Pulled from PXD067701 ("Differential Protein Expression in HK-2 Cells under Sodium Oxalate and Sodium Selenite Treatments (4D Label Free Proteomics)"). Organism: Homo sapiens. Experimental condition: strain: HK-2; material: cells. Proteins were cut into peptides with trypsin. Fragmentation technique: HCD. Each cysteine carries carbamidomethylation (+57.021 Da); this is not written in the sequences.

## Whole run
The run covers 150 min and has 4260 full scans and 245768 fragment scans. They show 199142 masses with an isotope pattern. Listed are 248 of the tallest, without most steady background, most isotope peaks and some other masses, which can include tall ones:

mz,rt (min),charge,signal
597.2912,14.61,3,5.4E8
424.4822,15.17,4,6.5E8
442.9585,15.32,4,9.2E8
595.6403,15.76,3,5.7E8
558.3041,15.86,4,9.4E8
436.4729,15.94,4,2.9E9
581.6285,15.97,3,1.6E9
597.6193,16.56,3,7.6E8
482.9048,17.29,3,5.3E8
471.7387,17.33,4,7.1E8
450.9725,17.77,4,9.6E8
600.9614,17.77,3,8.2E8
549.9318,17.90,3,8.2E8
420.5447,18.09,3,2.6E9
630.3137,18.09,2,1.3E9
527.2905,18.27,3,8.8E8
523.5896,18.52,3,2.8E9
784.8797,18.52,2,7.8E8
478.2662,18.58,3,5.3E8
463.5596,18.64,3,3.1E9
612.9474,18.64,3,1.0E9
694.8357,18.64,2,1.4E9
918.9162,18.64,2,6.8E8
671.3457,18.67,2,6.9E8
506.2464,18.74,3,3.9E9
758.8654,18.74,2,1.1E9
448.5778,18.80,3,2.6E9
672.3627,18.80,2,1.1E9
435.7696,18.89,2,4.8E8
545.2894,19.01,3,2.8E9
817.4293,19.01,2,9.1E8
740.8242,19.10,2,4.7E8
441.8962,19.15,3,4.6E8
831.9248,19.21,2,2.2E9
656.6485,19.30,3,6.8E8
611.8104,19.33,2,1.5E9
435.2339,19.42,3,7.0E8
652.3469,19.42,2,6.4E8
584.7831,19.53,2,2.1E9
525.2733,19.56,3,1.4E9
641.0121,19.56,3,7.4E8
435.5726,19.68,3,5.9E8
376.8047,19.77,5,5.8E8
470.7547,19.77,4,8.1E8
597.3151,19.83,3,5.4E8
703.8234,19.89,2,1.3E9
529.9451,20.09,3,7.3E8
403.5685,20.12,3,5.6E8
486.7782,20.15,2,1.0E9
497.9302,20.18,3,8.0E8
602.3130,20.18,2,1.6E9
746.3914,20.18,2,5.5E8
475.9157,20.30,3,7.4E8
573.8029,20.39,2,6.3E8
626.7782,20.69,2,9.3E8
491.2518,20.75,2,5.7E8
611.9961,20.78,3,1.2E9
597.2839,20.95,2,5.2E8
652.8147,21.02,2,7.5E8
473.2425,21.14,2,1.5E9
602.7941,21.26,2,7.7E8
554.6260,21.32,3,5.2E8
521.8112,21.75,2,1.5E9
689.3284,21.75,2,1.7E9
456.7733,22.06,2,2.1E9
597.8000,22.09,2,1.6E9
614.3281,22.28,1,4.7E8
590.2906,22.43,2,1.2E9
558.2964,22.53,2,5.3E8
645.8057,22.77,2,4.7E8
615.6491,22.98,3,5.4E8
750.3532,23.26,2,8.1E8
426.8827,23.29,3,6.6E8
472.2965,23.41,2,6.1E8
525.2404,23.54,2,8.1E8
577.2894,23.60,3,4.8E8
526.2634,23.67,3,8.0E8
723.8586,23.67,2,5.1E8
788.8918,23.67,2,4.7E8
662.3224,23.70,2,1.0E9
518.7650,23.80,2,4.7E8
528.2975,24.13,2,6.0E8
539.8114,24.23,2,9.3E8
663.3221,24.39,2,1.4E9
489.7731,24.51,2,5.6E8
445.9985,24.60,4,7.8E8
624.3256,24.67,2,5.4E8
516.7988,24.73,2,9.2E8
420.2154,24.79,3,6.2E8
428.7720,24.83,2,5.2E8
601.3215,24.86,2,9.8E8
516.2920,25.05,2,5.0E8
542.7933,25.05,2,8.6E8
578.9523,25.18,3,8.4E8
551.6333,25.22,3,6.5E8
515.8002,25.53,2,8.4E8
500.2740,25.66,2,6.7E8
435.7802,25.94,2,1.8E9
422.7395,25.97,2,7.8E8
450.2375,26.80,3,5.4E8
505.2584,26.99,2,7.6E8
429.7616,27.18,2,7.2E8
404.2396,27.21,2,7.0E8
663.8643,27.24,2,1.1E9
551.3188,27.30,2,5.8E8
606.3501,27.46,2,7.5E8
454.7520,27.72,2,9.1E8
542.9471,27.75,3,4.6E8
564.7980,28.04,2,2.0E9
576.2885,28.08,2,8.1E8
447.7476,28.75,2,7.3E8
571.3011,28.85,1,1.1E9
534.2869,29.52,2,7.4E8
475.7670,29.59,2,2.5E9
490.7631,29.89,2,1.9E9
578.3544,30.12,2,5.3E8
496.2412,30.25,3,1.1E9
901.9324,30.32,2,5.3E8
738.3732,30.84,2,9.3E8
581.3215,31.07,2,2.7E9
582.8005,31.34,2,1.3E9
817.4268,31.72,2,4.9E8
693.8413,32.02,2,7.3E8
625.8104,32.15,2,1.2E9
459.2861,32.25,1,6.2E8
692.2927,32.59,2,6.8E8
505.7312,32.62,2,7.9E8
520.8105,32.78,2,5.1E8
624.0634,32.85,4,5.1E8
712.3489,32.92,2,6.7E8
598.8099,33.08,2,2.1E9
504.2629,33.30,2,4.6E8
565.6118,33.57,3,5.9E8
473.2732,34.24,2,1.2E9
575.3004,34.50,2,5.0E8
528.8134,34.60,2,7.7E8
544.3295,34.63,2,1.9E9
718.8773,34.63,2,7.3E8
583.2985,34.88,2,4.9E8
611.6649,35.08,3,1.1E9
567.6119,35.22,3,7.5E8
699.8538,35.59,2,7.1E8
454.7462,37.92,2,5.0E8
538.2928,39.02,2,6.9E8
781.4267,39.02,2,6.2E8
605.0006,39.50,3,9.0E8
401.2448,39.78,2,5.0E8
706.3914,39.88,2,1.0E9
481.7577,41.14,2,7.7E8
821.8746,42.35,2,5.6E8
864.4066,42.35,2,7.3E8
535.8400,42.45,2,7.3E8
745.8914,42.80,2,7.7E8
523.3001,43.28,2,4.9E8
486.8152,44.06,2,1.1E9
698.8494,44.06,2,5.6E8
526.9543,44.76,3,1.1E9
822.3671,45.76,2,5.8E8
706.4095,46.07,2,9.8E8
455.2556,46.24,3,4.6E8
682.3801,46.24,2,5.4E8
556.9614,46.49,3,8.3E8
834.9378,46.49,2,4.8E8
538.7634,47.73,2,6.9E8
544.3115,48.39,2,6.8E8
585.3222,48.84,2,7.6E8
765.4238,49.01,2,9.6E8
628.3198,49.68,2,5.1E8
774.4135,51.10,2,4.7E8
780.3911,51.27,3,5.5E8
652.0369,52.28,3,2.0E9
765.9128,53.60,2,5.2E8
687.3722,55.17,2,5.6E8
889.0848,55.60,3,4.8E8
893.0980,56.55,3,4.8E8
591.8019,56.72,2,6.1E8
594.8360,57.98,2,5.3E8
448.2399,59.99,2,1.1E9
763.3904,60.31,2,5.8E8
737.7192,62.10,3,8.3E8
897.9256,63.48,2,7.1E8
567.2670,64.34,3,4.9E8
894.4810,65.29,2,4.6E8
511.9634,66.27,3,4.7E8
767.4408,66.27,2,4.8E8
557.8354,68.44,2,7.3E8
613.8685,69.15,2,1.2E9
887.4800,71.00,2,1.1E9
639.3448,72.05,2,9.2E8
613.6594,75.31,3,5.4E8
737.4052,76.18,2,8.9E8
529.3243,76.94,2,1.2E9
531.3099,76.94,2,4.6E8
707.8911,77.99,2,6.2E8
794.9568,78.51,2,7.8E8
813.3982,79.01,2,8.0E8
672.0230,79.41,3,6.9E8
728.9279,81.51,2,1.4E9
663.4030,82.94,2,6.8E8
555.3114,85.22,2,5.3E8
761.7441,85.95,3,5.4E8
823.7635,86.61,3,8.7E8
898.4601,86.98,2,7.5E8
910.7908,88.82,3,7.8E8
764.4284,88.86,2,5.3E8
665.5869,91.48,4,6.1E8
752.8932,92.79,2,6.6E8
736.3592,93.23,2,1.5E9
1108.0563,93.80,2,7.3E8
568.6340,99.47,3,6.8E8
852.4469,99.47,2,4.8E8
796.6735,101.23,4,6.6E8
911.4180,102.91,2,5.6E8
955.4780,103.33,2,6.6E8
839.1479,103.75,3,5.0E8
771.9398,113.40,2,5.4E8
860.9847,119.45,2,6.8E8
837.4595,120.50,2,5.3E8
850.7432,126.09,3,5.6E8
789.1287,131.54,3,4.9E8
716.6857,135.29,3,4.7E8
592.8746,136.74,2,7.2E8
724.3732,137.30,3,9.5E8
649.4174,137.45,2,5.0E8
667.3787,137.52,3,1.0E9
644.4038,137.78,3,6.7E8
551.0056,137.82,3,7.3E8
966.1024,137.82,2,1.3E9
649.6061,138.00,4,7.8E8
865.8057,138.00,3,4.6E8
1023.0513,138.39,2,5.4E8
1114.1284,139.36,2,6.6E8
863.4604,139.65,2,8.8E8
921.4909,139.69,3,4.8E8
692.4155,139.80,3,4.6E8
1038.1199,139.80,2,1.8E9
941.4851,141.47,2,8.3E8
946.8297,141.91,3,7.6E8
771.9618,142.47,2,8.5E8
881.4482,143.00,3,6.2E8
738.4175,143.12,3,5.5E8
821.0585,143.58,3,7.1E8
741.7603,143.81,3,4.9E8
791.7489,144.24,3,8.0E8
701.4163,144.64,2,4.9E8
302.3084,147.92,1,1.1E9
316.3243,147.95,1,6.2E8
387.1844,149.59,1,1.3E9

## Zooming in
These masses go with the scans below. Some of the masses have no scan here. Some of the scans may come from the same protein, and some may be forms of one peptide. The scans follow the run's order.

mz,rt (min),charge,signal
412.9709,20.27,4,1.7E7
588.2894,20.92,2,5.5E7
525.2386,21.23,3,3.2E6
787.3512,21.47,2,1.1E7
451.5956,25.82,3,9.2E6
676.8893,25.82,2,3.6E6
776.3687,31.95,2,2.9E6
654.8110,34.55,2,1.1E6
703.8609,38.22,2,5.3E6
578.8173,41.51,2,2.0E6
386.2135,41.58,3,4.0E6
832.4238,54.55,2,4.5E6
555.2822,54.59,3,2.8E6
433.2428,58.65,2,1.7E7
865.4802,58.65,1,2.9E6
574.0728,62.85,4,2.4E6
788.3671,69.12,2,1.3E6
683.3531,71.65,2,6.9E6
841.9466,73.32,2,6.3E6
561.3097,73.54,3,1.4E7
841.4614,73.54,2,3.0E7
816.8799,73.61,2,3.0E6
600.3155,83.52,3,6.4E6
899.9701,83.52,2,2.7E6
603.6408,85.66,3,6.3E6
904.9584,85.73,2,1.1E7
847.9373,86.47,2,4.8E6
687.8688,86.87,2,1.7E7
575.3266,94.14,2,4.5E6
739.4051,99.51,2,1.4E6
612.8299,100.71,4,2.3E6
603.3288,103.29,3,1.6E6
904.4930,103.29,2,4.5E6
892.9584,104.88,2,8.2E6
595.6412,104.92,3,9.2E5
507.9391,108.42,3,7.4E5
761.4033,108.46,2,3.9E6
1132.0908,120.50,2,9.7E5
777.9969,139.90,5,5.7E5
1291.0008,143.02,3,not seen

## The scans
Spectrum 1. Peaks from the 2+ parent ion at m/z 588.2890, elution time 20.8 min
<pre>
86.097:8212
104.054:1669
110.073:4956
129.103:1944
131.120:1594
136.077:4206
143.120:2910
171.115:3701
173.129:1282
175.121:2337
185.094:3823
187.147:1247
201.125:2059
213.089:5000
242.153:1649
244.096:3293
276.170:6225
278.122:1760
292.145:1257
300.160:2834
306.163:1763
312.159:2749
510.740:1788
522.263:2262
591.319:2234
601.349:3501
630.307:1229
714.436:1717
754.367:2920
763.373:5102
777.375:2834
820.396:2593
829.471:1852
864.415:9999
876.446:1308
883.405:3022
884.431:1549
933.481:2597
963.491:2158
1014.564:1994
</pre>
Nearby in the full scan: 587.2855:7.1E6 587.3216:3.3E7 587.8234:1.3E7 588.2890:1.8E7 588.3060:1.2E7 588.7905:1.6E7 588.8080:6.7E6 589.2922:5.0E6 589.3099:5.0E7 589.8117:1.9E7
Ranking:
#1 DPVTGDLSDTR (prob. 99%)
Source protein: Splicing factor 3B subunit 3 (SF3B3, Q15393)
Peak labels: 175.12 is y1+; 276.17 is y2+; 591.32 is y5+; 763.37 is y7+; 864.42 is y8+; 963.49 is y9+; 213.09 is b2+; 312.16 is b3+; 522.26 is y10-NH3++; 185.09 is a2+; 173.13 is internal VT-CO; 201.13 is internal VT; 86.10 is immonium L/I

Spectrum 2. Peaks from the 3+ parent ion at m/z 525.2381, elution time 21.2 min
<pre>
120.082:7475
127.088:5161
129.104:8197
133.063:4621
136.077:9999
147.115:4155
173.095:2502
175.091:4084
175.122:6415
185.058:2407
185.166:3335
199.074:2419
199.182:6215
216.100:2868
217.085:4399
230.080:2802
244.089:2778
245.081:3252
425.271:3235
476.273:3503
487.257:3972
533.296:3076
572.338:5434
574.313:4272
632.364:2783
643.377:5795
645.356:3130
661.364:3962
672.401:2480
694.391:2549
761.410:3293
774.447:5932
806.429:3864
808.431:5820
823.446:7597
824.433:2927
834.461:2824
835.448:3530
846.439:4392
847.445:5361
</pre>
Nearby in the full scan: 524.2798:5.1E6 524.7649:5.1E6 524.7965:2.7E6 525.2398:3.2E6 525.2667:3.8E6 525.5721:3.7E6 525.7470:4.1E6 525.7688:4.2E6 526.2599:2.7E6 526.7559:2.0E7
Ranking:
#1 DNMFCAGYKPGEGK (prob. 40%)
Source protein: Prothrombin (F2, P00735, Bos taurus), a common contaminant, if the peptide is right
Peak labels: 147.12 is y1+; 487.26 is y5+; 835.45 is y8+; 230.08 is b2+; 129.10 is y1-H2O+; 120.08 is immonium F; 136.08 is immonium Y

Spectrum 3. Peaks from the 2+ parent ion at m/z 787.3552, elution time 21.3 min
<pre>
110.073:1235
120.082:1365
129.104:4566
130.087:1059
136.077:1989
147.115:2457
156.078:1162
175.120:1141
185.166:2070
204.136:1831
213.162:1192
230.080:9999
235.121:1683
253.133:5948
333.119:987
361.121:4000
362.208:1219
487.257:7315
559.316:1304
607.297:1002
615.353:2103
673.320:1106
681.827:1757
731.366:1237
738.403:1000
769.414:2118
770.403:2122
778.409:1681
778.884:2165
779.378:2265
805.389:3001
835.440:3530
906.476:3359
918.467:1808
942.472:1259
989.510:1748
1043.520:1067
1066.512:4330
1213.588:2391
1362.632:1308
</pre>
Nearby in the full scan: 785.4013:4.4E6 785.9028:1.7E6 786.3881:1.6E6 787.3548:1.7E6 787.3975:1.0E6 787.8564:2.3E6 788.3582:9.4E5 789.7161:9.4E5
Ranking:
#1 DNMFCAGYKPGEGK (prob. 99%)
Source protein: Prothrombin (F2, P00735, Bos taurus), a common contaminant
Peak labels: 147.12 is y1+; 204.14 is y2+; 487.26 is y5+; 615.35 is y6+; 778.41 is y7+; 835.44 is y8+; 906.48 is y9+; 1066.51 is y10+; 1213.59 is y11+; 607.30 is y11++; 230.08 is b2+; 361.12 is b3+; 129.10 is y1-H2O+; 130.09 is y1-NH3+; 120.08 is immonium F; 136.08 is immonium Y

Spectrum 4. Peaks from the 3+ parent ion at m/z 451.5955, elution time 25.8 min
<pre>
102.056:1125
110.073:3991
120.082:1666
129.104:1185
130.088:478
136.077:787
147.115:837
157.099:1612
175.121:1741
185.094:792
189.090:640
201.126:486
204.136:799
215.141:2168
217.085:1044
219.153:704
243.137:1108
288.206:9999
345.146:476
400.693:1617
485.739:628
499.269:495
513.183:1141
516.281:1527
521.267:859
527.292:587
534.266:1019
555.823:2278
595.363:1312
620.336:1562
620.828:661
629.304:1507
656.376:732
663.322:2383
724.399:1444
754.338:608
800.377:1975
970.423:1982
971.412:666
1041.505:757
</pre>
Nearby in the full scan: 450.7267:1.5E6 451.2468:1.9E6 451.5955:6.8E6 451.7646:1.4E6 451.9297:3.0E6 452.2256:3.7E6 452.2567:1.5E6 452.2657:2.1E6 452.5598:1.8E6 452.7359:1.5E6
Ranking:
#1 LELLRPDPNTGK (prob. 99%)
Source protein: Splicing factor 3B subunit 3 (SF3B3, Q15393)
Peak labels: 147.12 is y1+; 204.14 is y2+; 516.28 is y5+; 499.27 is y9++; 555.82 is y10++; 620.34 is y11++; 243.14 is b2+; 129.10 is y1-H2O+; 130.09 is y1-NH3+; 215.14 is a2+; 102.06 is immonium E

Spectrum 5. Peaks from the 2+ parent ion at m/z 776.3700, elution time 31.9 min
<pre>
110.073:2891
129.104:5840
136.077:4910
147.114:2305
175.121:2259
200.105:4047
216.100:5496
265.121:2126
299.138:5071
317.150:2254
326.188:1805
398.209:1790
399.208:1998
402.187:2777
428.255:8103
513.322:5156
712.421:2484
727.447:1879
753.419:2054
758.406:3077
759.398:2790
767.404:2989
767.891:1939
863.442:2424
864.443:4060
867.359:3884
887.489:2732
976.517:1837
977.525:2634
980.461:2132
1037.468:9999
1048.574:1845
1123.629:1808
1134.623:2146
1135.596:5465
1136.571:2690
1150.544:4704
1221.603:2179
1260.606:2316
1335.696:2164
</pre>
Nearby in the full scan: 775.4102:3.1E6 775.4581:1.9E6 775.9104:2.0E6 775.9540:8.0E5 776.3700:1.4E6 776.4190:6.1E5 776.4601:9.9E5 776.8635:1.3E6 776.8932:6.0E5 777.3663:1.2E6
Ranking:
#1 GAAMALGICCAGTGNK (prob. 90%)
Source protein: 26S proteasome non-ATPase regulatory subunit 1 (PSMD1, Q99460)
Peak labels: 147.11 is y1+; 867.36 is y8+; 980.46 is y9+; 1037.47 is y10+; 1150.54 is y11+; 1221.60 is y12+; 200.11 is b3+; 402.19 is b5+; 129.10 is y1-H2O+; 216.10 is internal GTG

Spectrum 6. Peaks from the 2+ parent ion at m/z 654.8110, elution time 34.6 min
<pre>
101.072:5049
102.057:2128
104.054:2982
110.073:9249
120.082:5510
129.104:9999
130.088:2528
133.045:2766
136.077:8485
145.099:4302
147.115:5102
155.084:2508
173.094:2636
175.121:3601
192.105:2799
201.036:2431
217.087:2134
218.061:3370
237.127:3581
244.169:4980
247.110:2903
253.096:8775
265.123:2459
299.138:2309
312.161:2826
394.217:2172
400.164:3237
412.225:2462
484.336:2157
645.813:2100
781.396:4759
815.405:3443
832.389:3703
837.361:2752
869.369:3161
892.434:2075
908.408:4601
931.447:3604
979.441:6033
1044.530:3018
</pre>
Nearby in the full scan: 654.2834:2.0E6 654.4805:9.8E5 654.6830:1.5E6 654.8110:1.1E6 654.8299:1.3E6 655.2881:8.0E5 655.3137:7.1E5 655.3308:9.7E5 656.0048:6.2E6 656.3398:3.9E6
Ranking:
#1 DHFQPFFNEK (prob. 50%)
Source protein: Prothrombin (F2, P00735, Bos taurus), a common contaminant, if the peptide is right
Peak labels: 147.12 is y1+; 781.40 is y6+; 253.10 is b2+; 400.16 is b3+; 129.10 is y1-H2O+; 130.09 is y1-NH3+; 892.43 is y7-NH3+; 101.07 is immonium Q; 110.07 is immonium H; 120.08 is immonium F

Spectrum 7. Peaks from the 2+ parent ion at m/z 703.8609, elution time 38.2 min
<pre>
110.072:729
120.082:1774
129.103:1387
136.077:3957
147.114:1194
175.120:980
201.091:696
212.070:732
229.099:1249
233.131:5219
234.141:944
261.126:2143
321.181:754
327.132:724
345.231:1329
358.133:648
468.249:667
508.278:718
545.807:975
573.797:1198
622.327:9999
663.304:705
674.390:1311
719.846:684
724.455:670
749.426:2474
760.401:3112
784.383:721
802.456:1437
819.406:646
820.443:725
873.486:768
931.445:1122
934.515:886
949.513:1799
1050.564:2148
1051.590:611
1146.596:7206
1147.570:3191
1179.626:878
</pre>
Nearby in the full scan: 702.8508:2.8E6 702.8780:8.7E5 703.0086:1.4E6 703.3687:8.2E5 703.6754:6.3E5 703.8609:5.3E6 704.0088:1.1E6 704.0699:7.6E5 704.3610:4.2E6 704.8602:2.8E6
Ranking:
#1 YPPDNAPLAFSSK (prob. 99%)
Source protein: Isoform 2 of Splicing regulatory glutamine/lysine-rich protein 1 (SREK1, Q8WXA9-2)
Peak labels: 147.11 is y1+; 234.14 is y2+; 321.18 is y3+; 468.25 is y4+; 749.43 is y7+; 934.52 is y9+; 1146.60 is y11+; 573.80 is y11++; 622.33 is y12++; 261.13 is b2+; 129.10 is y1-H2O+; 802.46 is y8-H2O+; 233.13 is a2+; 327.13 is internal PDN; 120.08 is immonium F; 136.08 is immonium Y

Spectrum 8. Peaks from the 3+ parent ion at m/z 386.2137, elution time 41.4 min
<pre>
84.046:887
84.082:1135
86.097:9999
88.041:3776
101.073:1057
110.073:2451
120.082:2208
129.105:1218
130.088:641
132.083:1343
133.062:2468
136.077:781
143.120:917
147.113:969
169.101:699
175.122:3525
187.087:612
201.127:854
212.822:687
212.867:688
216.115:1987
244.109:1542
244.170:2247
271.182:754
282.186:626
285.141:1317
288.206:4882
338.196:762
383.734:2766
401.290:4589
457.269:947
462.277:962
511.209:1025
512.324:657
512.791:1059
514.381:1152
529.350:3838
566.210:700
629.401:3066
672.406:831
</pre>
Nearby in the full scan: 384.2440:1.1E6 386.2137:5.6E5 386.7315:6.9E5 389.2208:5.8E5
Ranking:
#1 DQFHDILIR (prob. 99%)
Source protein: Programmed cell death protein 6 (PDCD6, O75340)
Peak labels: 175.12 is y1+; 288.21 is y2+; 401.29 is y3+; 514.38 is y4+; 629.40 is y5+; 383.73 is y6++; 457.27 is y7++; 271.18 is y2-NH3+; 512.79 is y8-NH3++; 88.04 is a1+; 84.05 is immonium Q-NH3; 86.10 is immonium L/I; 101.07 is immonium Q; 110.07 is immonium H; 120.08 is immonium F

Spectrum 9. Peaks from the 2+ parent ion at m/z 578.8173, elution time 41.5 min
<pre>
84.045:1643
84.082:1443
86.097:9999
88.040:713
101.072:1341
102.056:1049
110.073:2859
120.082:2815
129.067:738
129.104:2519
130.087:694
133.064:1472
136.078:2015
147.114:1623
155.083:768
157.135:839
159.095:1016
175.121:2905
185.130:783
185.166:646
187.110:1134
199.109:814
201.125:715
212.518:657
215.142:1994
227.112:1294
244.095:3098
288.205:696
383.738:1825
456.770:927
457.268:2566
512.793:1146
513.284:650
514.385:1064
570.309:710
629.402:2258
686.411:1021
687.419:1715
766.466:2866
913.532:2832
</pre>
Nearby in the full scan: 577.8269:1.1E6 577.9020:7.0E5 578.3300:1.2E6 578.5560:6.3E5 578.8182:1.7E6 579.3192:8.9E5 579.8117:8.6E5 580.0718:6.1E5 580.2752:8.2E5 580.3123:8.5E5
Same neutral mass as scan 8, at another charge and at about the same time. Shared peaks include that scan's y1+, y2+, y5+, y6++ and y7++.
Ranking:
#1 DQFHDILIR (prob. 99%)
Source protein: Programmed cell death protein 6 (PDCD6, O75340)
Peak labels: 175.12 is y1+; 288.21 is y2+; 629.40 is y5+; 766.47 is y6+; 383.74 is y6++; 913.53 is y7+; 457.27 is y7++; 244.10 is b2+; 512.79 is y8-NH3++; 88.04 is a1+; 84.05 is immonium Q-NH3; 86.10 is immonium L/I; 101.07 is immonium Q; 110.07 is immonium H; 120.08 is immonium F

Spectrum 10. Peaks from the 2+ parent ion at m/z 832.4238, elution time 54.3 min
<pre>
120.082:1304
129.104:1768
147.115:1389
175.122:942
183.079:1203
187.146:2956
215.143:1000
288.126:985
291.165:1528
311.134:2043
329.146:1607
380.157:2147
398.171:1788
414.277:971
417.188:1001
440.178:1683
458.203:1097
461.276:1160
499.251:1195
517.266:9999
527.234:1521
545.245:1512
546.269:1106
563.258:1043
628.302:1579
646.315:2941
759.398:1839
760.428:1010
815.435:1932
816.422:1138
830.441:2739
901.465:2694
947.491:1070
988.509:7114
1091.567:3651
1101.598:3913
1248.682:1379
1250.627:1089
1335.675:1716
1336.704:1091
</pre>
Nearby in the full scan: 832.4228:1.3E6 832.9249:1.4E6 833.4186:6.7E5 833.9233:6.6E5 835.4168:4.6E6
Ranking:
#1 EAQSFISAAIEPESGK (prob. 99%)
Source protein: Isoform 2 of Splicing regulatory glutamine/lysine-rich protein 1 (SREK1, Q8WXA9-2) (or a close relative)
Peak labels: 147.12 is y1+; 291.17 is y3+; 517.27 is y5+; 646.32 is y6+; 759.40 is y7+; 830.44 is y8+; 901.47 is y9+; 988.51 is y10+; 1101.60 is y11+; 1248.68 is y12+; 1335.68 is y13+; 329.15 is b3+; 563.26 is b5+; 129.10 is y1-H2O+; 499.25 is y5-H2O+; 628.30 is y6-H2O+; 183.08 is b2-H2O+; 311.13 is b3-H2O+; 398.17 is b4-H2O+; 545.25 is b5-H2O+; 120.08 is immonium F

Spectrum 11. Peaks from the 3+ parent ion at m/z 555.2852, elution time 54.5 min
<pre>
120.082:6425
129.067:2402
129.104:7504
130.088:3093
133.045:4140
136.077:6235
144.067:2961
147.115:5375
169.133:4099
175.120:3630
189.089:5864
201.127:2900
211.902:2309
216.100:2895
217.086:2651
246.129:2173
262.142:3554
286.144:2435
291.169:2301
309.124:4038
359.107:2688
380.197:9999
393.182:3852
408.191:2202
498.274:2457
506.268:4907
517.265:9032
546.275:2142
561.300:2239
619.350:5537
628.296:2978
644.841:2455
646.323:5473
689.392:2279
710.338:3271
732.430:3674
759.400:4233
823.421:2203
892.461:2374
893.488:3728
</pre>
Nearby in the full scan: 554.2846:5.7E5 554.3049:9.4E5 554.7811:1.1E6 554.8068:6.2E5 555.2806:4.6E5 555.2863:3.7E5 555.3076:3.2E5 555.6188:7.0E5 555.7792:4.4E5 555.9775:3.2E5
Same neutral mass as scan 10, at another charge and at about the same time. Shared peaks include scan 10's y1+, y3+, y5+, y6+ and y7+.
Ranking:
#1 EAQSFISAAIEPESGK (prob. 90%)
Source protein: Isoform 2 of Splicing regulatory glutamine/lysine-rich protein 1 (SREK1, Q8WXA9-2) (or a close relative)
Peak labels: 147.12 is y1+; 291.17 is y3+; 517.27 is y5+; 646.32 is y6+; 759.40 is y7+; 380.20 is y7++; 129.10 is y1-H2O+; 130.09 is y1-NH3+; 628.30 is y6-H2O+; 120.08 is immonium F

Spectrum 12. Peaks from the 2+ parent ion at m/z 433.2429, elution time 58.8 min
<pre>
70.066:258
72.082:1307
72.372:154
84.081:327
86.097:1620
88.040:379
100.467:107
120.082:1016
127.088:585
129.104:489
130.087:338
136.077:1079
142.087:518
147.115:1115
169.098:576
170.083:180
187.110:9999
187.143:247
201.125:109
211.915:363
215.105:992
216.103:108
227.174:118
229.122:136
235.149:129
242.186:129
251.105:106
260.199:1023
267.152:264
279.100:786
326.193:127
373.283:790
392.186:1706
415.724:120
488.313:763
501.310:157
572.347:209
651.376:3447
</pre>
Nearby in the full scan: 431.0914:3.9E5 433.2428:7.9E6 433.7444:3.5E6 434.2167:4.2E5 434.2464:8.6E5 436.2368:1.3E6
Ranking:
#1 DVYDLLK (prob. 98%)
Source protein: 26S proteasome non-ATPase regulatory subunit 1 (PSMD1, Q99460)
Peak labels: 147.12 is y1+; 260.20 is y2+; 373.28 is y3+; 488.31 is y4+; 651.38 is y5+; 326.19 is y5++; 215.11 is b2+; 129.10 is y1-H2O+; 130.09 is y1-NH3+; 88.04 is a1+; 187.11 is a2+; 201.13 is internal DL-CO; 229.12 is internal DL; 251.11 is internal YD-CO; 279.10 is internal YD; 392.19 is internal YDL; 72.08 is immonium V; 84.08 is immonium K-NH3; 86.10 is immonium L/I; 136.08 is immonium Y

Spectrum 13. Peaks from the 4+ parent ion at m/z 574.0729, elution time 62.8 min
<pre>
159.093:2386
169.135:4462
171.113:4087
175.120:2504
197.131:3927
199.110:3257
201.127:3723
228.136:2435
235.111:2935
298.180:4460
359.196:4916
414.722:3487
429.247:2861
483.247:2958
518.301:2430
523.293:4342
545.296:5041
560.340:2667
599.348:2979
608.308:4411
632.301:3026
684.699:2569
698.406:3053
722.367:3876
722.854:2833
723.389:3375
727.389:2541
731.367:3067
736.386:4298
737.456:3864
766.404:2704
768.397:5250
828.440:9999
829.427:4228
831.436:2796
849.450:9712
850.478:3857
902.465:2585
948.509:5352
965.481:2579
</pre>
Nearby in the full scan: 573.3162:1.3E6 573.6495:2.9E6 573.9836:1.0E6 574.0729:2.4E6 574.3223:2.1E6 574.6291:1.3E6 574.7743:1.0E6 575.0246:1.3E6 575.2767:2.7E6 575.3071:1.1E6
Ranking:
#1 LKRPIELSDYIHPVCLPDK (prob. 90%)
Source protein: Prothrombin (F2, P00735, Bos taurus), a common contaminant
Peak labels: 359.20 is y3+; 632.30 is y5+; 731.37 is y6+; 828.44 is y7+; 414.72 is y7++; 965.48 is y8+; 483.25 is y8++; 684.70 is y17+++; 727.39 is y18+++; 737.46 is b6+; 518.30 is b9-NH3++; 902.47 is b15-H2O++

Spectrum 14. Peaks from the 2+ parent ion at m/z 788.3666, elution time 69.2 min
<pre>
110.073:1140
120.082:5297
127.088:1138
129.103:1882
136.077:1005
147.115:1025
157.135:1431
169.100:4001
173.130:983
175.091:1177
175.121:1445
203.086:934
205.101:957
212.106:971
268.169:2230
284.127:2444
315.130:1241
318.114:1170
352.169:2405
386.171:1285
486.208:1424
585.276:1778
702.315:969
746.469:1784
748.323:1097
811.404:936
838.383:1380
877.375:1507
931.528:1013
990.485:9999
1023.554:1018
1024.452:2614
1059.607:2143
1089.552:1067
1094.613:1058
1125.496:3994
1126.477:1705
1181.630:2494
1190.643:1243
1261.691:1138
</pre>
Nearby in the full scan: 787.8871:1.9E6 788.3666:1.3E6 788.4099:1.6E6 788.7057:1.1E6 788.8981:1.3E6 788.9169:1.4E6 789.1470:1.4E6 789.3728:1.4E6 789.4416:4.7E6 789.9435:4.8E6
Ranking:
#1 FGFVTFENSADADR (prob. 99%)
Source protein: RNA binding protein fox-1 homolog 2 (RBFOX2, O43251) (or a close relative)
Peak labels: 175.12 is y1+; 748.32 is y7+; 877.38 is y8+; 1024.45 is y9+; 1125.50 is y10+; 205.10 is b2+; 352.17 is b3+; 120.08 is immonium F

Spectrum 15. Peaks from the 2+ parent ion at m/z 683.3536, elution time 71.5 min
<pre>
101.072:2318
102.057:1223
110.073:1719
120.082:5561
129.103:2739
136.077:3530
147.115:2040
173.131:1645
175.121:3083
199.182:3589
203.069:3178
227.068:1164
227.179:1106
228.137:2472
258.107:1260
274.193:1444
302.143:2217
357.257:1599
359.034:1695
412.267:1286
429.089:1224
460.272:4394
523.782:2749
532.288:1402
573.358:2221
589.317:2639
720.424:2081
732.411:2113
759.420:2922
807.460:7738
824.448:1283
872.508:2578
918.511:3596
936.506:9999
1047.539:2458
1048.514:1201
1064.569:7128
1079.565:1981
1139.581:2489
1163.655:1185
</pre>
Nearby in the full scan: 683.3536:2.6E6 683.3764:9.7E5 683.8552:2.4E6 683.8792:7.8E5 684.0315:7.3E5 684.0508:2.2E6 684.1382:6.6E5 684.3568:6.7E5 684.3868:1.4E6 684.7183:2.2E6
Ranking:
#1 SDVQESFIWVR (prob. 99%)
Source protein: Splicing factor 3B subunit 3 (SF3B3, Q15393)
Peak labels: 175.12 is y1+; 274.19 is y2+; 460.27 is y3+; 573.36 is y4+; 720.42 is y5+; 807.46 is y6+; 936.51 is y7+; 1064.57 is y8+; 203.07 is b2+; 1047.54 is y8-NH3+; 523.78 is y8-H2O++; 228.14 is internal VQ; 101.07 is immonium Q; 102.06 is immonium E; 120.08 is immonium F

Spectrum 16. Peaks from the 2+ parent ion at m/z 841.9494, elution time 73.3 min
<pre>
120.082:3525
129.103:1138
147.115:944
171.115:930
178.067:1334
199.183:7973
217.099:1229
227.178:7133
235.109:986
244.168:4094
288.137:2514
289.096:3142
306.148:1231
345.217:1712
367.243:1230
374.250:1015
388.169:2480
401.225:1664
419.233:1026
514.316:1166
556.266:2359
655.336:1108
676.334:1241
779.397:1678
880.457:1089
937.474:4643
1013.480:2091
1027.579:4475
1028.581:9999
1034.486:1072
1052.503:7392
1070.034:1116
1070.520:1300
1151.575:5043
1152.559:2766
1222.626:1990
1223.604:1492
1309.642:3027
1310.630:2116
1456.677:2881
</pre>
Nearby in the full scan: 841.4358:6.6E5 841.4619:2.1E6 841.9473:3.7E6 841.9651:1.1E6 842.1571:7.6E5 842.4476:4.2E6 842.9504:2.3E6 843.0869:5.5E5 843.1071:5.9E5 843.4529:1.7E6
Ranking: no peptide assigned

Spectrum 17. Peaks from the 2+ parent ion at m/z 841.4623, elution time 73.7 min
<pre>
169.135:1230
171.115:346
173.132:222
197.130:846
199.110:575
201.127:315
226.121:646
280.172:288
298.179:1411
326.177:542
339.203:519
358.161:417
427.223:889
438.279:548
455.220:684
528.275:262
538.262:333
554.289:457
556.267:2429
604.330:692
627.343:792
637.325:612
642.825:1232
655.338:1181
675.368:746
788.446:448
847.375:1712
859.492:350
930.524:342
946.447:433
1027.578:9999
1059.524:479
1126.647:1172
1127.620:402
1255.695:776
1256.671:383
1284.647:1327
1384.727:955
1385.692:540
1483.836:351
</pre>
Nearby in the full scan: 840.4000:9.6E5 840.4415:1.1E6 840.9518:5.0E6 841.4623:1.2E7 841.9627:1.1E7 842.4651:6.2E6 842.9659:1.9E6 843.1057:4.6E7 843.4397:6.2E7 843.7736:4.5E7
Ranking:
#1 TPVEEVPAAIAPFQGR (prob. 99%)
Source protein: Splicing factor 3B subunit 3 (SF3B3, Q15393)
Peak labels: 604.33 is y5+; 675.37 is y6+; 788.45 is y7+; 859.49 is y8+; 930.52 is y9+; 1027.58 is y10+; 1126.65 is y11+; 1255.70 is y12+; 1384.73 is y13+; 199.11 is b2+; 298.18 is b3+; 427.22 is b4+; 556.27 is b5+; 655.34 is b6+; 280.17 is b3-H2O+; 538.26 is b5-H2O+; 637.33 is b6-H2O+; 171.12 is a2+; 528.28 is a5+; 627.34 is a6+; 169.14 is internal PV-CO; 197.13 is internal PV; 326.18 is internal PVE; 339.20 is internal VPAA; 455.22 is internal PVEE; 554.29 is internal PVEEV

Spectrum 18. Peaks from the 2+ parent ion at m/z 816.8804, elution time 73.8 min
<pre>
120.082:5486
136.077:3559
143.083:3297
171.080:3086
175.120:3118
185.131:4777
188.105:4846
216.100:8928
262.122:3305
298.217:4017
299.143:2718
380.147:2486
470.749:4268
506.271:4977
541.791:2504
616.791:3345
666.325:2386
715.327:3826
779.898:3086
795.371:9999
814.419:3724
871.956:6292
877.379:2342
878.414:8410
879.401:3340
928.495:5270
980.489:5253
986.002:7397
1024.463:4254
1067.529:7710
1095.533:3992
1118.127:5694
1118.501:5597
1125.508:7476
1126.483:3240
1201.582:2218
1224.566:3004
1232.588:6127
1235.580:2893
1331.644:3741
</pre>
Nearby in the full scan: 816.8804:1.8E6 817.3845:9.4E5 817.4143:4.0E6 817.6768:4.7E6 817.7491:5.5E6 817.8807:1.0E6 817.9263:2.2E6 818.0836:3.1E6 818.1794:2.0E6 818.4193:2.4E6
Relative to scan 14, this peptide measures about 57.03 Da heavier. Recurring here: scan 14's y1+ and y8+. Moved by the same mass: scan 14's b2+ to 262.12 (b3+ here).
Ranking:
#1 GFGFVTFENSADADR (prob. 90%)
Source protein: RNA binding protein fox-1 homolog 2 (RBFOX2, O43251) (or a close relative)
Peak labels: 175.12 is y1+; 877.38 is y8+; 1224.57 is y11+; 262.12 is b3+; 120.08 is immonium F

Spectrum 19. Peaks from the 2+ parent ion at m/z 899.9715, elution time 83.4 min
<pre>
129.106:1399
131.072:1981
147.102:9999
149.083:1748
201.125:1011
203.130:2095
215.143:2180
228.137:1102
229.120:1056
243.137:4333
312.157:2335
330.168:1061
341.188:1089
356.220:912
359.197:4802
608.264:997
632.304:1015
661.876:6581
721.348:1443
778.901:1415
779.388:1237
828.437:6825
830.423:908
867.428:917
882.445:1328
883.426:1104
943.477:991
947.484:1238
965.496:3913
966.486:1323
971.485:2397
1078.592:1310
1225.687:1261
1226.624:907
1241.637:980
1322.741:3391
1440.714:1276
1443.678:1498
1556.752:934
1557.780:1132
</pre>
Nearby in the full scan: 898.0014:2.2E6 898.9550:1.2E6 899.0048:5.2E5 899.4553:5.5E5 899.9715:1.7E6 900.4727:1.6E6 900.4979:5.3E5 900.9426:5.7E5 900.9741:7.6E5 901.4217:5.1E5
Compared with scan 13, this peptide measures about 494.33 Da lighter. The peaks in common include scan 13's y3+, y5+, y7+ and y8+.
Ranking:
#1 IELSDYIHPVCLPDK (prob. 99%)
Source protein: Prothrombin (F2, P00735, Bos taurus), a common contaminant
Peak labels: 359.20 is y3+; 632.30 is y5+; 828.44 is y7+; 965.50 is y8+; 1078.59 is y9+; 1241.64 is y10+; 1443.68 is y12+; 1556.75 is y13+; 778.90 is y13++; 243.14 is b2+; 356.22 is b3+; 721.35 is b6+; 971.49 is b8+; 1440.71 is b12+; 341.19 is y3-H2O+; 947.48 is y8-H2O+; 215.14 is a2+; 201.13 is internal LS; 312.16 is internal ELS-H2O; 330.17 is internal ELS

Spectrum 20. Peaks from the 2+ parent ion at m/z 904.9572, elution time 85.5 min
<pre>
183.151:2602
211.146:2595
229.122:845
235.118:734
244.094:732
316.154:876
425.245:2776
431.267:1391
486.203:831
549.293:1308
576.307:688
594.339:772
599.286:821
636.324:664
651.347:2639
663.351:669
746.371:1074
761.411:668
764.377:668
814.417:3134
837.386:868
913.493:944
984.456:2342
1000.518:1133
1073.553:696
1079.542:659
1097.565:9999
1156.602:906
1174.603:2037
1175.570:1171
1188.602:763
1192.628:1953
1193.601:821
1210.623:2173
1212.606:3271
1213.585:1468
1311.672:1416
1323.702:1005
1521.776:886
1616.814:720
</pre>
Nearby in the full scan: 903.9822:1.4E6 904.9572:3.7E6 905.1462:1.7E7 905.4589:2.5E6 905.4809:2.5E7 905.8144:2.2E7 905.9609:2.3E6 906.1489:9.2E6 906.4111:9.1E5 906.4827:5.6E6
Ranking:
#1 NENQLIIFADDTYPR (prob. 90%)
Source protein: Splicing factor 3B subunit 3 (SF3B3, Q15393)
Peak labels: 837.39 is y7+; 984.46 is y8+; 1210.62 is y10+; 1323.70 is y11+; 244.09 is b2+; 486.20 is b4+; 599.29 is b5+; 1079.54 is y9-H2O+; 1192.63 is y10-H2O+; 1193.60 is y10-NH3+
Looks chimeric with: IDSIPHLNNSTPLVDPSVYGYGVQK/3 at m/z 905.15, with 229.12 is b2+; 316.15 is b3+; 431.27 is y4+; 663.35 is b6+; 814.42 is y7+; 913.49 is y8+; 1000.52 is y9+; 1212.61 is y11+; 1311.67 is y12+

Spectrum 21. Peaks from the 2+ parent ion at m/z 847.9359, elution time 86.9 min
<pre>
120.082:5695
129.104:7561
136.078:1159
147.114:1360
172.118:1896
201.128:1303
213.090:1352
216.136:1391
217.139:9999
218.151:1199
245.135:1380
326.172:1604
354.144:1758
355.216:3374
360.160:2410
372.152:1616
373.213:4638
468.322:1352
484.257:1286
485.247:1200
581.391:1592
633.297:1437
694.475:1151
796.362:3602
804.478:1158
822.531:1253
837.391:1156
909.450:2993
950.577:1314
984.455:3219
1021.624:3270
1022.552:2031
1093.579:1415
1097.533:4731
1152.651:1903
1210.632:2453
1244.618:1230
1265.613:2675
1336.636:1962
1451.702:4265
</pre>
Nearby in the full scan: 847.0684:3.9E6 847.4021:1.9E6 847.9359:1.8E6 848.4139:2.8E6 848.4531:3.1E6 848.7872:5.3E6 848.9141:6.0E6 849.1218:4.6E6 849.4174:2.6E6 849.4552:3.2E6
Ranking:
#1 ENQLIIFADDTYPR (prob. 40%)
Source protein: Splicing factor 3B subunit 3 (SF3B3, Q15393), if the peptide is right
Peak labels: 984.46 is y8+; 1097.53 is y9+; 1210.63 is y10+; 372.15 is b3+; 633.30 is y5-H2O+; 354.14 is b3-H2O+; 468.32 is internal QLII; 120.08 is immonium F; 136.08 is immonium Y

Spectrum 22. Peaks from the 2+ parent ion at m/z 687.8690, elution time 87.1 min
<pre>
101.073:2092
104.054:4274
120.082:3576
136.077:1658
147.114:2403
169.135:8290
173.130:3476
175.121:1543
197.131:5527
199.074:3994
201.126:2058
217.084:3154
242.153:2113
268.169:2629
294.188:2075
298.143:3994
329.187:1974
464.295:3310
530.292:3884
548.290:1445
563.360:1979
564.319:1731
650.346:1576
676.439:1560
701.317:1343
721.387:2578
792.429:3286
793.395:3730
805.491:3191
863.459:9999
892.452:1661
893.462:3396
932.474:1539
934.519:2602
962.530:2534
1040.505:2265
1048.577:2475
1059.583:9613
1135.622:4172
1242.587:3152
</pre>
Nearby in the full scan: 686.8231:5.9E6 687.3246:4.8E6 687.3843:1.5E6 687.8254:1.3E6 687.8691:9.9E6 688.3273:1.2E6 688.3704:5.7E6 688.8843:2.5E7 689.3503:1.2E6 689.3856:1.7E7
Ranking:
#1 DTVPVAAAMCVLK (prob. 99%)
Source protein: Splicing factor 3B subunit 3 (SF3B3, Q15393)
Peak labels: 147.11 is y1+; 650.35 is y5+; 721.39 is y6+; 792.43 is y7+; 863.46 is y8+; 962.53 is y9+; 1059.58 is y10+; 530.29 is y10++; 217.08 is b2+; 199.07 is b2-H2O+; 298.14 is b3-H2O+; 242.15 is internal VAA; 268.17 is internal PVA; 104.05 is immonium M

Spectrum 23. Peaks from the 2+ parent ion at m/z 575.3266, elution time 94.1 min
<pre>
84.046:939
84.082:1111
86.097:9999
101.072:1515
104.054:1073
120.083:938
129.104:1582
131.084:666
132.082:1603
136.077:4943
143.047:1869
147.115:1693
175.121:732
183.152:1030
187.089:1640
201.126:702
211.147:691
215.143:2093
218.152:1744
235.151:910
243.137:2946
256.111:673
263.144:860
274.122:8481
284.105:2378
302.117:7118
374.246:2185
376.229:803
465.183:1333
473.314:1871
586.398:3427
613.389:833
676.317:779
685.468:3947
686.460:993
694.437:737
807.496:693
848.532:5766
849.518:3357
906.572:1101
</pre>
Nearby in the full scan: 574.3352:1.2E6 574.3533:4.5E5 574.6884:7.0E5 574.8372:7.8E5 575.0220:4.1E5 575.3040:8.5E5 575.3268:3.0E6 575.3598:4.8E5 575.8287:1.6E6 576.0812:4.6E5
Ranking:
#1 DWYVLVGVAK (prob. 99%)
Source protein: Splicing factor 3B subunit 3 (SF3B3, Q15393)
Peak labels: 147.12 is y1+; 218.15 is y2+; 374.25 is y4+; 473.31 is y5+; 586.40 is y6+; 685.47 is y7+; 848.53 is y8+; 302.12 is b2+; 465.18 is b3+; 129.10 is y1-H2O+; 201.13 is y2-NH3+; 284.11 is b2-H2O+; 274.12 is a2+; 263.14 is internal YV; 376.23 is internal YVL; 84.08 is immonium K-NH3; 86.10 is immonium L/I; 136.08 is immonium Y

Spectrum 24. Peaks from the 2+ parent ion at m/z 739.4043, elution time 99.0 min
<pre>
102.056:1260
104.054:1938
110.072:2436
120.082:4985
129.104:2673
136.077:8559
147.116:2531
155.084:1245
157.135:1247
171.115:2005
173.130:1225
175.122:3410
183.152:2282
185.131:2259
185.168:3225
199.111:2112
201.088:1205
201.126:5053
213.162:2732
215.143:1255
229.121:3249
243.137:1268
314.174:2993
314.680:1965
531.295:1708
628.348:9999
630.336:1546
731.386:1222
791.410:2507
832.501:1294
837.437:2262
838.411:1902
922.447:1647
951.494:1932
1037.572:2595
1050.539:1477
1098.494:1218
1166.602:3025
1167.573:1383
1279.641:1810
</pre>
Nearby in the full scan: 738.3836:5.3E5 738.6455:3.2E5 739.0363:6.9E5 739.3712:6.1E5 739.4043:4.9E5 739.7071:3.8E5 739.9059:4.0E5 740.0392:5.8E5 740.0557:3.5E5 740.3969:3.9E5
Ranking:
#1 TPIESLFIEATEK (prob. 90%)
Source protein: Unconventional myosin-IXb (MYO9B, Q13459)
Peak labels: 147.12 is y1+; 837.44 is y7+; 1037.57 is y9+; 1166.60 is y10+; 199.11 is b2+; 129.10 is y1-H2O+; 171.12 is a2+; 102.06 is immonium E; 120.08 is immonium F

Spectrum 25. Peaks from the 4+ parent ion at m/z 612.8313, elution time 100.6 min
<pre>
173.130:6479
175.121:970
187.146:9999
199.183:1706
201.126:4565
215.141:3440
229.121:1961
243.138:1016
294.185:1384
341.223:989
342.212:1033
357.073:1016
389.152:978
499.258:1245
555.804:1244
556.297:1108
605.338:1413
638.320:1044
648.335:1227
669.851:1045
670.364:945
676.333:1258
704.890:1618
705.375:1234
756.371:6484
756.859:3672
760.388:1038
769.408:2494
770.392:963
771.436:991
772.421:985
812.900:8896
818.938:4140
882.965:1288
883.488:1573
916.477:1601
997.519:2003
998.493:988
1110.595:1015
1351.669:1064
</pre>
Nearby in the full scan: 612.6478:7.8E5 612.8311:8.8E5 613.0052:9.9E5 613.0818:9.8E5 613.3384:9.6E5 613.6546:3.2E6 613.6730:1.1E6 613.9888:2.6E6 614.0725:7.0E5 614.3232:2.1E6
Ranking:
#1 [Gln->pyro-Glu]-QPSLLAPPGPPNWLGPPTQSGTPR (prob. 60%)
Source protein: Isoform 2 of Serine/threonine-protein kinase TAO2 (TAOK2, Q9UL54-2), if the peptide is right
Peak labels: 175.12 is y1+; 997.52 is y10+; 499.26 is y10++; 1110.60 is y11+; 555.80 is y11++

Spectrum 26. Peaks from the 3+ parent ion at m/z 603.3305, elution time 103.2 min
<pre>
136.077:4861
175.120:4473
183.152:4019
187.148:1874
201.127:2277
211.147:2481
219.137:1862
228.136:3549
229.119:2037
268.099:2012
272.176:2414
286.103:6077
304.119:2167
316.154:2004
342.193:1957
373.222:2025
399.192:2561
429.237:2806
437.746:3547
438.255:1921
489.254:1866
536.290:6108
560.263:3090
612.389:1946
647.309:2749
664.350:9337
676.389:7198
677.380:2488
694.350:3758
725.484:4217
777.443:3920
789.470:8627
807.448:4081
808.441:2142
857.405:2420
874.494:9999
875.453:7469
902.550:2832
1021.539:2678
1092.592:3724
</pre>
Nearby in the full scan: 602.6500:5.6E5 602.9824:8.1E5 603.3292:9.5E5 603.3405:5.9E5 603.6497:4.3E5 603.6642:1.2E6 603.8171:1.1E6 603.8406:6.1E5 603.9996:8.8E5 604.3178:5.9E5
Ranking:
#1 GAVFNQVAFPLQYTPR (prob. 99%)
Source protein: Splicing factor 3B subunit 3 (SF3B3, Q15393)
Peak labels: 175.12 is y1+; 272.18 is y2+; 373.22 is y3+; 536.29 is y4+; 664.35 is y5+; 777.44 is y6+; 874.49 is y7+; 437.75 is y7++; 1021.54 is y8+; 1092.59 is y9+; 228.14 is b3+; 489.25 is b5+; 647.31 is y5-NH3+; 429.24 is y7-NH3++; 183.15 is internal PL-CO; 211.15 is internal PL; 136.08 is immonium Y

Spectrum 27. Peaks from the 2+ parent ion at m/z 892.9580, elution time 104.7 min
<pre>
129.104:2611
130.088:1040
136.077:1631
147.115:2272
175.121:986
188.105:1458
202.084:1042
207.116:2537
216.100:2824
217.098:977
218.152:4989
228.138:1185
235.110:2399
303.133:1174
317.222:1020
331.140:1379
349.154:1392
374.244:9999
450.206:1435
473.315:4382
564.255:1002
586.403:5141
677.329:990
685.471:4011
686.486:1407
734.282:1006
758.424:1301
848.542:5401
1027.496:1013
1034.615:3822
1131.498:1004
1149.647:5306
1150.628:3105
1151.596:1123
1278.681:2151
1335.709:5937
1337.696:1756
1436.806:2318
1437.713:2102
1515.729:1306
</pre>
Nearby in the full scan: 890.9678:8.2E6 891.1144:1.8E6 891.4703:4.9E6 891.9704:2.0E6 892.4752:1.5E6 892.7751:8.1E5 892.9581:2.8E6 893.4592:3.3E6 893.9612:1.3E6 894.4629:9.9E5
Relative to scan 23, the neutral mass is about 635.26 Da heavier. Shared peaks include scan 23's y1+, y2+, y4+, y5+, y6+, y7+ and y8+.
Ranking:
#1 FSNTGEDWYVLVGVAK (prob. 99%)
Source protein: Splicing factor 3B subunit 3 (SF3B3, Q15393)
Peak labels: 147.12 is y1+; 218.15 is y2+; 317.22 is y3+; 374.24 is y4+; 473.32 is y5+; 586.40 is y6+; 685.47 is y7+; 848.54 is y8+; 1034.62 is y9+; 1149.65 is y10+; 1278.68 is y11+; 1335.71 is y12+; 235.11 is b2+; 349.15 is b3+; 450.21 is b4+; 129.10 is y1-H2O+; 130.09 is y1-NH3+; 217.10 is b2-H2O+; 331.14 is b3-H2O+; 207.12 is a2+; 188.11 is internal NT-CO; 202.08 is internal SN; 216.10 is internal NT; 228.14 is internal GVA; 303.13 is internal SNT; 564.26 is internal DWYV; 136.08 is immonium Y

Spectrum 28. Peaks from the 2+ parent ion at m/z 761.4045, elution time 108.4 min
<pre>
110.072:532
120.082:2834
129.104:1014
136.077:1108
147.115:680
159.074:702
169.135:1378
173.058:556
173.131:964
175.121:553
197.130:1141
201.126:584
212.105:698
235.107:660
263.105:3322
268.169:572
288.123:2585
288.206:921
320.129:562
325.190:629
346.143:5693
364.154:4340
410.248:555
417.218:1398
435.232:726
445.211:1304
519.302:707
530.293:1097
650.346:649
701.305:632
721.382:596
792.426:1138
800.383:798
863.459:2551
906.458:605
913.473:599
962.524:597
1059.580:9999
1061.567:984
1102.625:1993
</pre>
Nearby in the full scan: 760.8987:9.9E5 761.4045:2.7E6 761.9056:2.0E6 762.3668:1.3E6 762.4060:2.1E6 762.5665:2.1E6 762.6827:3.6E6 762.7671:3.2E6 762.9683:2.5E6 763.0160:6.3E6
Relative to scan 22, the neutral mass is about 147.07 Da heavier. Shared peaks include that scan's y1+, y5+, y6+, y7+, y8+, y9+, y10+ and y10++. Moved by the same mass: scan 22's b2+ to 364.15 (b3+ here).
Ranking:
#1 FDTVPVAAAMCVLK (prob. 99%)
Source protein: Splicing factor 3B subunit 3 (SF3B3, Q15393)
Peak labels: 147.12 is y1+; 519.30 is y4+; 650.35 is y5+; 721.38 is y6+; 792.43 is y7+; 863.46 is y8+; 962.52 is y9+; 1059.58 is y10+; 530.29 is y10++; 263.11 is b2+; 364.15 is b3+; 129.10 is y1-H2O+; 346.14 is b3-H2O+; 445.21 is b4-H2O+; 235.11 is a2+; 169.14 is internal VP-CO; 173.13 is internal TV-CO; 197.13 is internal VP; 201.13 is internal TV; 268.17 is internal PVA; 120.08 is immonium F

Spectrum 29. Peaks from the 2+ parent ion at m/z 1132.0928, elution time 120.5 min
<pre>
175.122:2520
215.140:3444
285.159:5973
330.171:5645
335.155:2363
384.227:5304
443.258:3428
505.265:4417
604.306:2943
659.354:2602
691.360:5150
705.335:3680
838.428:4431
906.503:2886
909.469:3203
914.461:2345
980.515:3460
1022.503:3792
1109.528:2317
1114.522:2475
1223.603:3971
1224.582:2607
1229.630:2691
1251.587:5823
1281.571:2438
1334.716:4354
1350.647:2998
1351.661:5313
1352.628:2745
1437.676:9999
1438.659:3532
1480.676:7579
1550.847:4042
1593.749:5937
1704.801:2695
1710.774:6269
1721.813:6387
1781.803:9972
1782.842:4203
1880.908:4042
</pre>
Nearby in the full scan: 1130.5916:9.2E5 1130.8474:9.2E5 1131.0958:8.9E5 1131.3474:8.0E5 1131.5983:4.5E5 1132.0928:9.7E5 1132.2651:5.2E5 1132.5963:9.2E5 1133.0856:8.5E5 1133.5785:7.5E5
Ranking:
#1 TLDLVQLEQNEAAFSVAVCR (prob. 99%)
Source protein: Splicing factor 3B subunit 3 (SF3B3, Q15393)
Peak labels: 175.12 is y1+; 335.16 is y2+; 505.27 is y4+; 691.36 is y6+; 838.43 is y7+; 909.47 is y8+; 980.52 is y9+; 1109.53 is y10+; 1223.60 is y11+; 1351.66 is y12+; 1480.68 is y13+; 1593.75 is y14+; 1721.81 is y15+; 215.14 is b2+; 330.17 is b3+; 443.26 is b4+; 1704.80 is y15-NH3+

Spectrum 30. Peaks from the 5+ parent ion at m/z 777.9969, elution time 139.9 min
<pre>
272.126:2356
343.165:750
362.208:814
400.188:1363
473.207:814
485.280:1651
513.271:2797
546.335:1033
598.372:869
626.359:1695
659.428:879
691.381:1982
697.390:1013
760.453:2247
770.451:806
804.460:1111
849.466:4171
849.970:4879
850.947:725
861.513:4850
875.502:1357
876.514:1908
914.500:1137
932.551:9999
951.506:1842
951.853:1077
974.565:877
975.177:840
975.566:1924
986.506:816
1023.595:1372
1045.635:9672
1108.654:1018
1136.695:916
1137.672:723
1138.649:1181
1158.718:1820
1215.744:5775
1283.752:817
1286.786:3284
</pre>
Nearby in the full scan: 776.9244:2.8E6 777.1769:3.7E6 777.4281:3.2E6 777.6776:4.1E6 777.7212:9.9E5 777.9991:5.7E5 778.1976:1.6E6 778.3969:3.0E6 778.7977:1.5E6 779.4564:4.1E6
Ranking:
#1 FHLTPLSYETLEFASGFASEQCPEGIVAISTNTLR (prob. 60%)
Source protein: Splicing factor 3B subunit 3 (SF3B3, Q15393), if the peptide is right
Peak labels: 691.38 is y6+; 804.46 is y7+; 875.50 is y8+; 974.57 is y9+; 485.28 is y4-H2O+

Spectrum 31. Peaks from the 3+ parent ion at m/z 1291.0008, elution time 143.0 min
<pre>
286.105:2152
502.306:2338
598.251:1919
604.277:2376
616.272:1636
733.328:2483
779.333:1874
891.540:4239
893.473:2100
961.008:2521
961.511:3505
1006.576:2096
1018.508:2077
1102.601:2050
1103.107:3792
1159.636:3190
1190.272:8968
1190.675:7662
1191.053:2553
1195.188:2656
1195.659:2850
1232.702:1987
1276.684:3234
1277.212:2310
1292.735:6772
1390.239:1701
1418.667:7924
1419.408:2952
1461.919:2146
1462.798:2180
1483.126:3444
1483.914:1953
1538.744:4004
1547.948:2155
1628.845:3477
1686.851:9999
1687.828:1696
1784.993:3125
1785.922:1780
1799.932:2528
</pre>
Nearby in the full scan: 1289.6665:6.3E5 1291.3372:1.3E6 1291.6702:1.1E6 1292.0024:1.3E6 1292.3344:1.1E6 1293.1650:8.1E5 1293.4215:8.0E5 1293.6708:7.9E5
Ranking:
#1 DTSPGSAYQEGGGLYALGLIHANHGGDIIDYLLNQLK (prob. 60%)
Source protein: 26S proteasome non-ATPase regulatory subunit 1 (PSMD1, Q99460), if the peptide is right
Peak labels: 502.31 is y4+; 891.54 is y7+; 1006.58 is y8+; 961.01 is y17++; 1102.60 is y20++; 616.27 is b7+; 779.33 is b8+; 286.11 is b3-H2O+; 598.25 is b7-H2O+; 961.51 is y17++ isotope; 1103.11 is y20++ isotope

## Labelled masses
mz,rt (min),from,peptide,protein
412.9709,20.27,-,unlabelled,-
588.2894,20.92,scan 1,DPVTGDLSDTR,SF3B3
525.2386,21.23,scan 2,DNMFCAGYKPGEGK (only a guess),"F2 of Bos taurus, a contaminant, if the peptide is right"
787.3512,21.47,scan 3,DNMFCAGYKPGEGK,"F2 of Bos taurus, a contaminant"
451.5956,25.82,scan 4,LELLRPDPNTGK,SF3B3
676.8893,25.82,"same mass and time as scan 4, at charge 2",LELLRPDPNTGK,SF3B3
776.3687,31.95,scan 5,GAAMALGICCAGTGNK,PSMD1
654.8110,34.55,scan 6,DHFQPFFNEK (only a guess),"F2 of Bos taurus, a contaminant, if the peptide is right"
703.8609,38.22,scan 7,YPPDNAPLAFSSK,SREK1
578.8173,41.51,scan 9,DQFHDILIR,PDCD6
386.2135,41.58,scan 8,DQFHDILIR,PDCD6
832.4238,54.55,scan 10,EAQSFISAAIEPESGK,SREK1 (or a close relative)
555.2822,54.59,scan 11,EAQSFISAAIEPESGK,SREK1 (or a close relative)
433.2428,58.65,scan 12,DVYDLLK,PSMD1
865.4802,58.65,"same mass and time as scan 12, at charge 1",DVYDLLK,PSMD1
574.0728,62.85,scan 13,LKRPIELSDYIHPVCLPDK,"F2 of Bos taurus, a contaminant"
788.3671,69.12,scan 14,FGFVTFENSADADR,RBFOX2 (or a close relative)
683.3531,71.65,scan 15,SDVQESFIWVR,SF3B3
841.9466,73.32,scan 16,unlabelled,-
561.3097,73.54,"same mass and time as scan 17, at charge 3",TPVEEVPAAIAPFQGR,SF3B3
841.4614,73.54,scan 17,TPVEEVPAAIAPFQGR,SF3B3
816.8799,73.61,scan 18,GFGFVTFENSADADR,RBFOX2 (or a close relative)
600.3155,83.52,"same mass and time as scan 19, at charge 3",IELSDYIHPVCLPDK,"F2 of Bos taurus, a contaminant"
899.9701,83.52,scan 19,IELSDYIHPVCLPDK,"F2 of Bos taurus, a contaminant"
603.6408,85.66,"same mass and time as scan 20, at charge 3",NENQLIIFADDTYPR,SF3B3
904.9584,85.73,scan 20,NENQLIIFADDTYPR,SF3B3
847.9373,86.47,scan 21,ENQLIIFADDTYPR (only a guess),"SF3B3, if the peptide is right"
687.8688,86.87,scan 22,DTVPVAAAMCVLK,SF3B3
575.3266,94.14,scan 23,DWYVLVGVAK,SF3B3
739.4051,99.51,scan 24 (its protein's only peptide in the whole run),TPIESLFIEATEK,MYO9B (rests on one peptide)
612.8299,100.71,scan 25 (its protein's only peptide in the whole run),[Gln->pyro-Glu]-QPSLLAPPGPPNWLGPPTQSGTPR (uncertain),"TAOK2, if the peptide is right (rests on one peptide)"
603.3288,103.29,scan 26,GAVFNQVAFPLQYTPR,SF3B3
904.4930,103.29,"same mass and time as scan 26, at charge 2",GAVFNQVAFPLQYTPR,SF3B3
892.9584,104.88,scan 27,FSNTGEDWYVLVGVAK,SF3B3
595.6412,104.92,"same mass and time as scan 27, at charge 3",FSNTGEDWYVLVGVAK,SF3B3
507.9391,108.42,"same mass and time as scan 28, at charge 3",FDTVPVAAAMCVLK,SF3B3
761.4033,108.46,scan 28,FDTVPVAAAMCVLK,SF3B3
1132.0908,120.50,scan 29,TLDLVQLEQNEAAFSVAVCR,SF3B3
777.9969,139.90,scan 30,FHLTPLSYETLEFASGFASEQCPEGIVAISTNTLR (uncertain),"SF3B3, if the peptide is right"
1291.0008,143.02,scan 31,DTSPGSAYQEGGGLYALGLIHANHGGDIIDYLLNQLK (uncertain),"PSMD1, if the peptide is right"

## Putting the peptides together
- Scans 1, 4, 15, 17, 20, 22, 23, 26, 27, 28 and 29: 11 peptides of Splicing factor 3B subunit 3 (SF3B3, Q15393). These scans cover residues 38-49, 330-343, 680-690, 771-786, 876-911, 943-958, 1003-1013 and 1017-1031 of its 1217 residues. Scans 21 and 30 may belong here too.
- Scans 3, 13 and 19: 3 peptides of Prothrombin (F2, P00735, Bos taurus), a common contaminant. These scans cover residues 471-489 and 549-562 of its 625 residues. Scans 2 and 6 may belong here too.
- Scans 5 and 12: 2 peptides of 26S proteasome non-ATPase regulatory subunit 1 (PSMD1, Q99460). These scans cover residues 492-498 and 651-666 of its 953 residues. Scan 31 may belong here too.
- Scans 7, 10 and 11: 2 peptides of Isoform 2 of Splicing regulatory glutamine/lysine-rich protein 1 (SREK1, Q8WXA9-2). These scans cover residues 51-63 and 284-299 of its 624 residues. 1 of the peptides could also come from a close relative.
- Scans 14 and 18: 2 peptides of RNA binding protein fox-1 homolog 2 (RBFOX2, O43251). These scans cover residues 161-175 of its 390 residues. Each could also come from a close relative.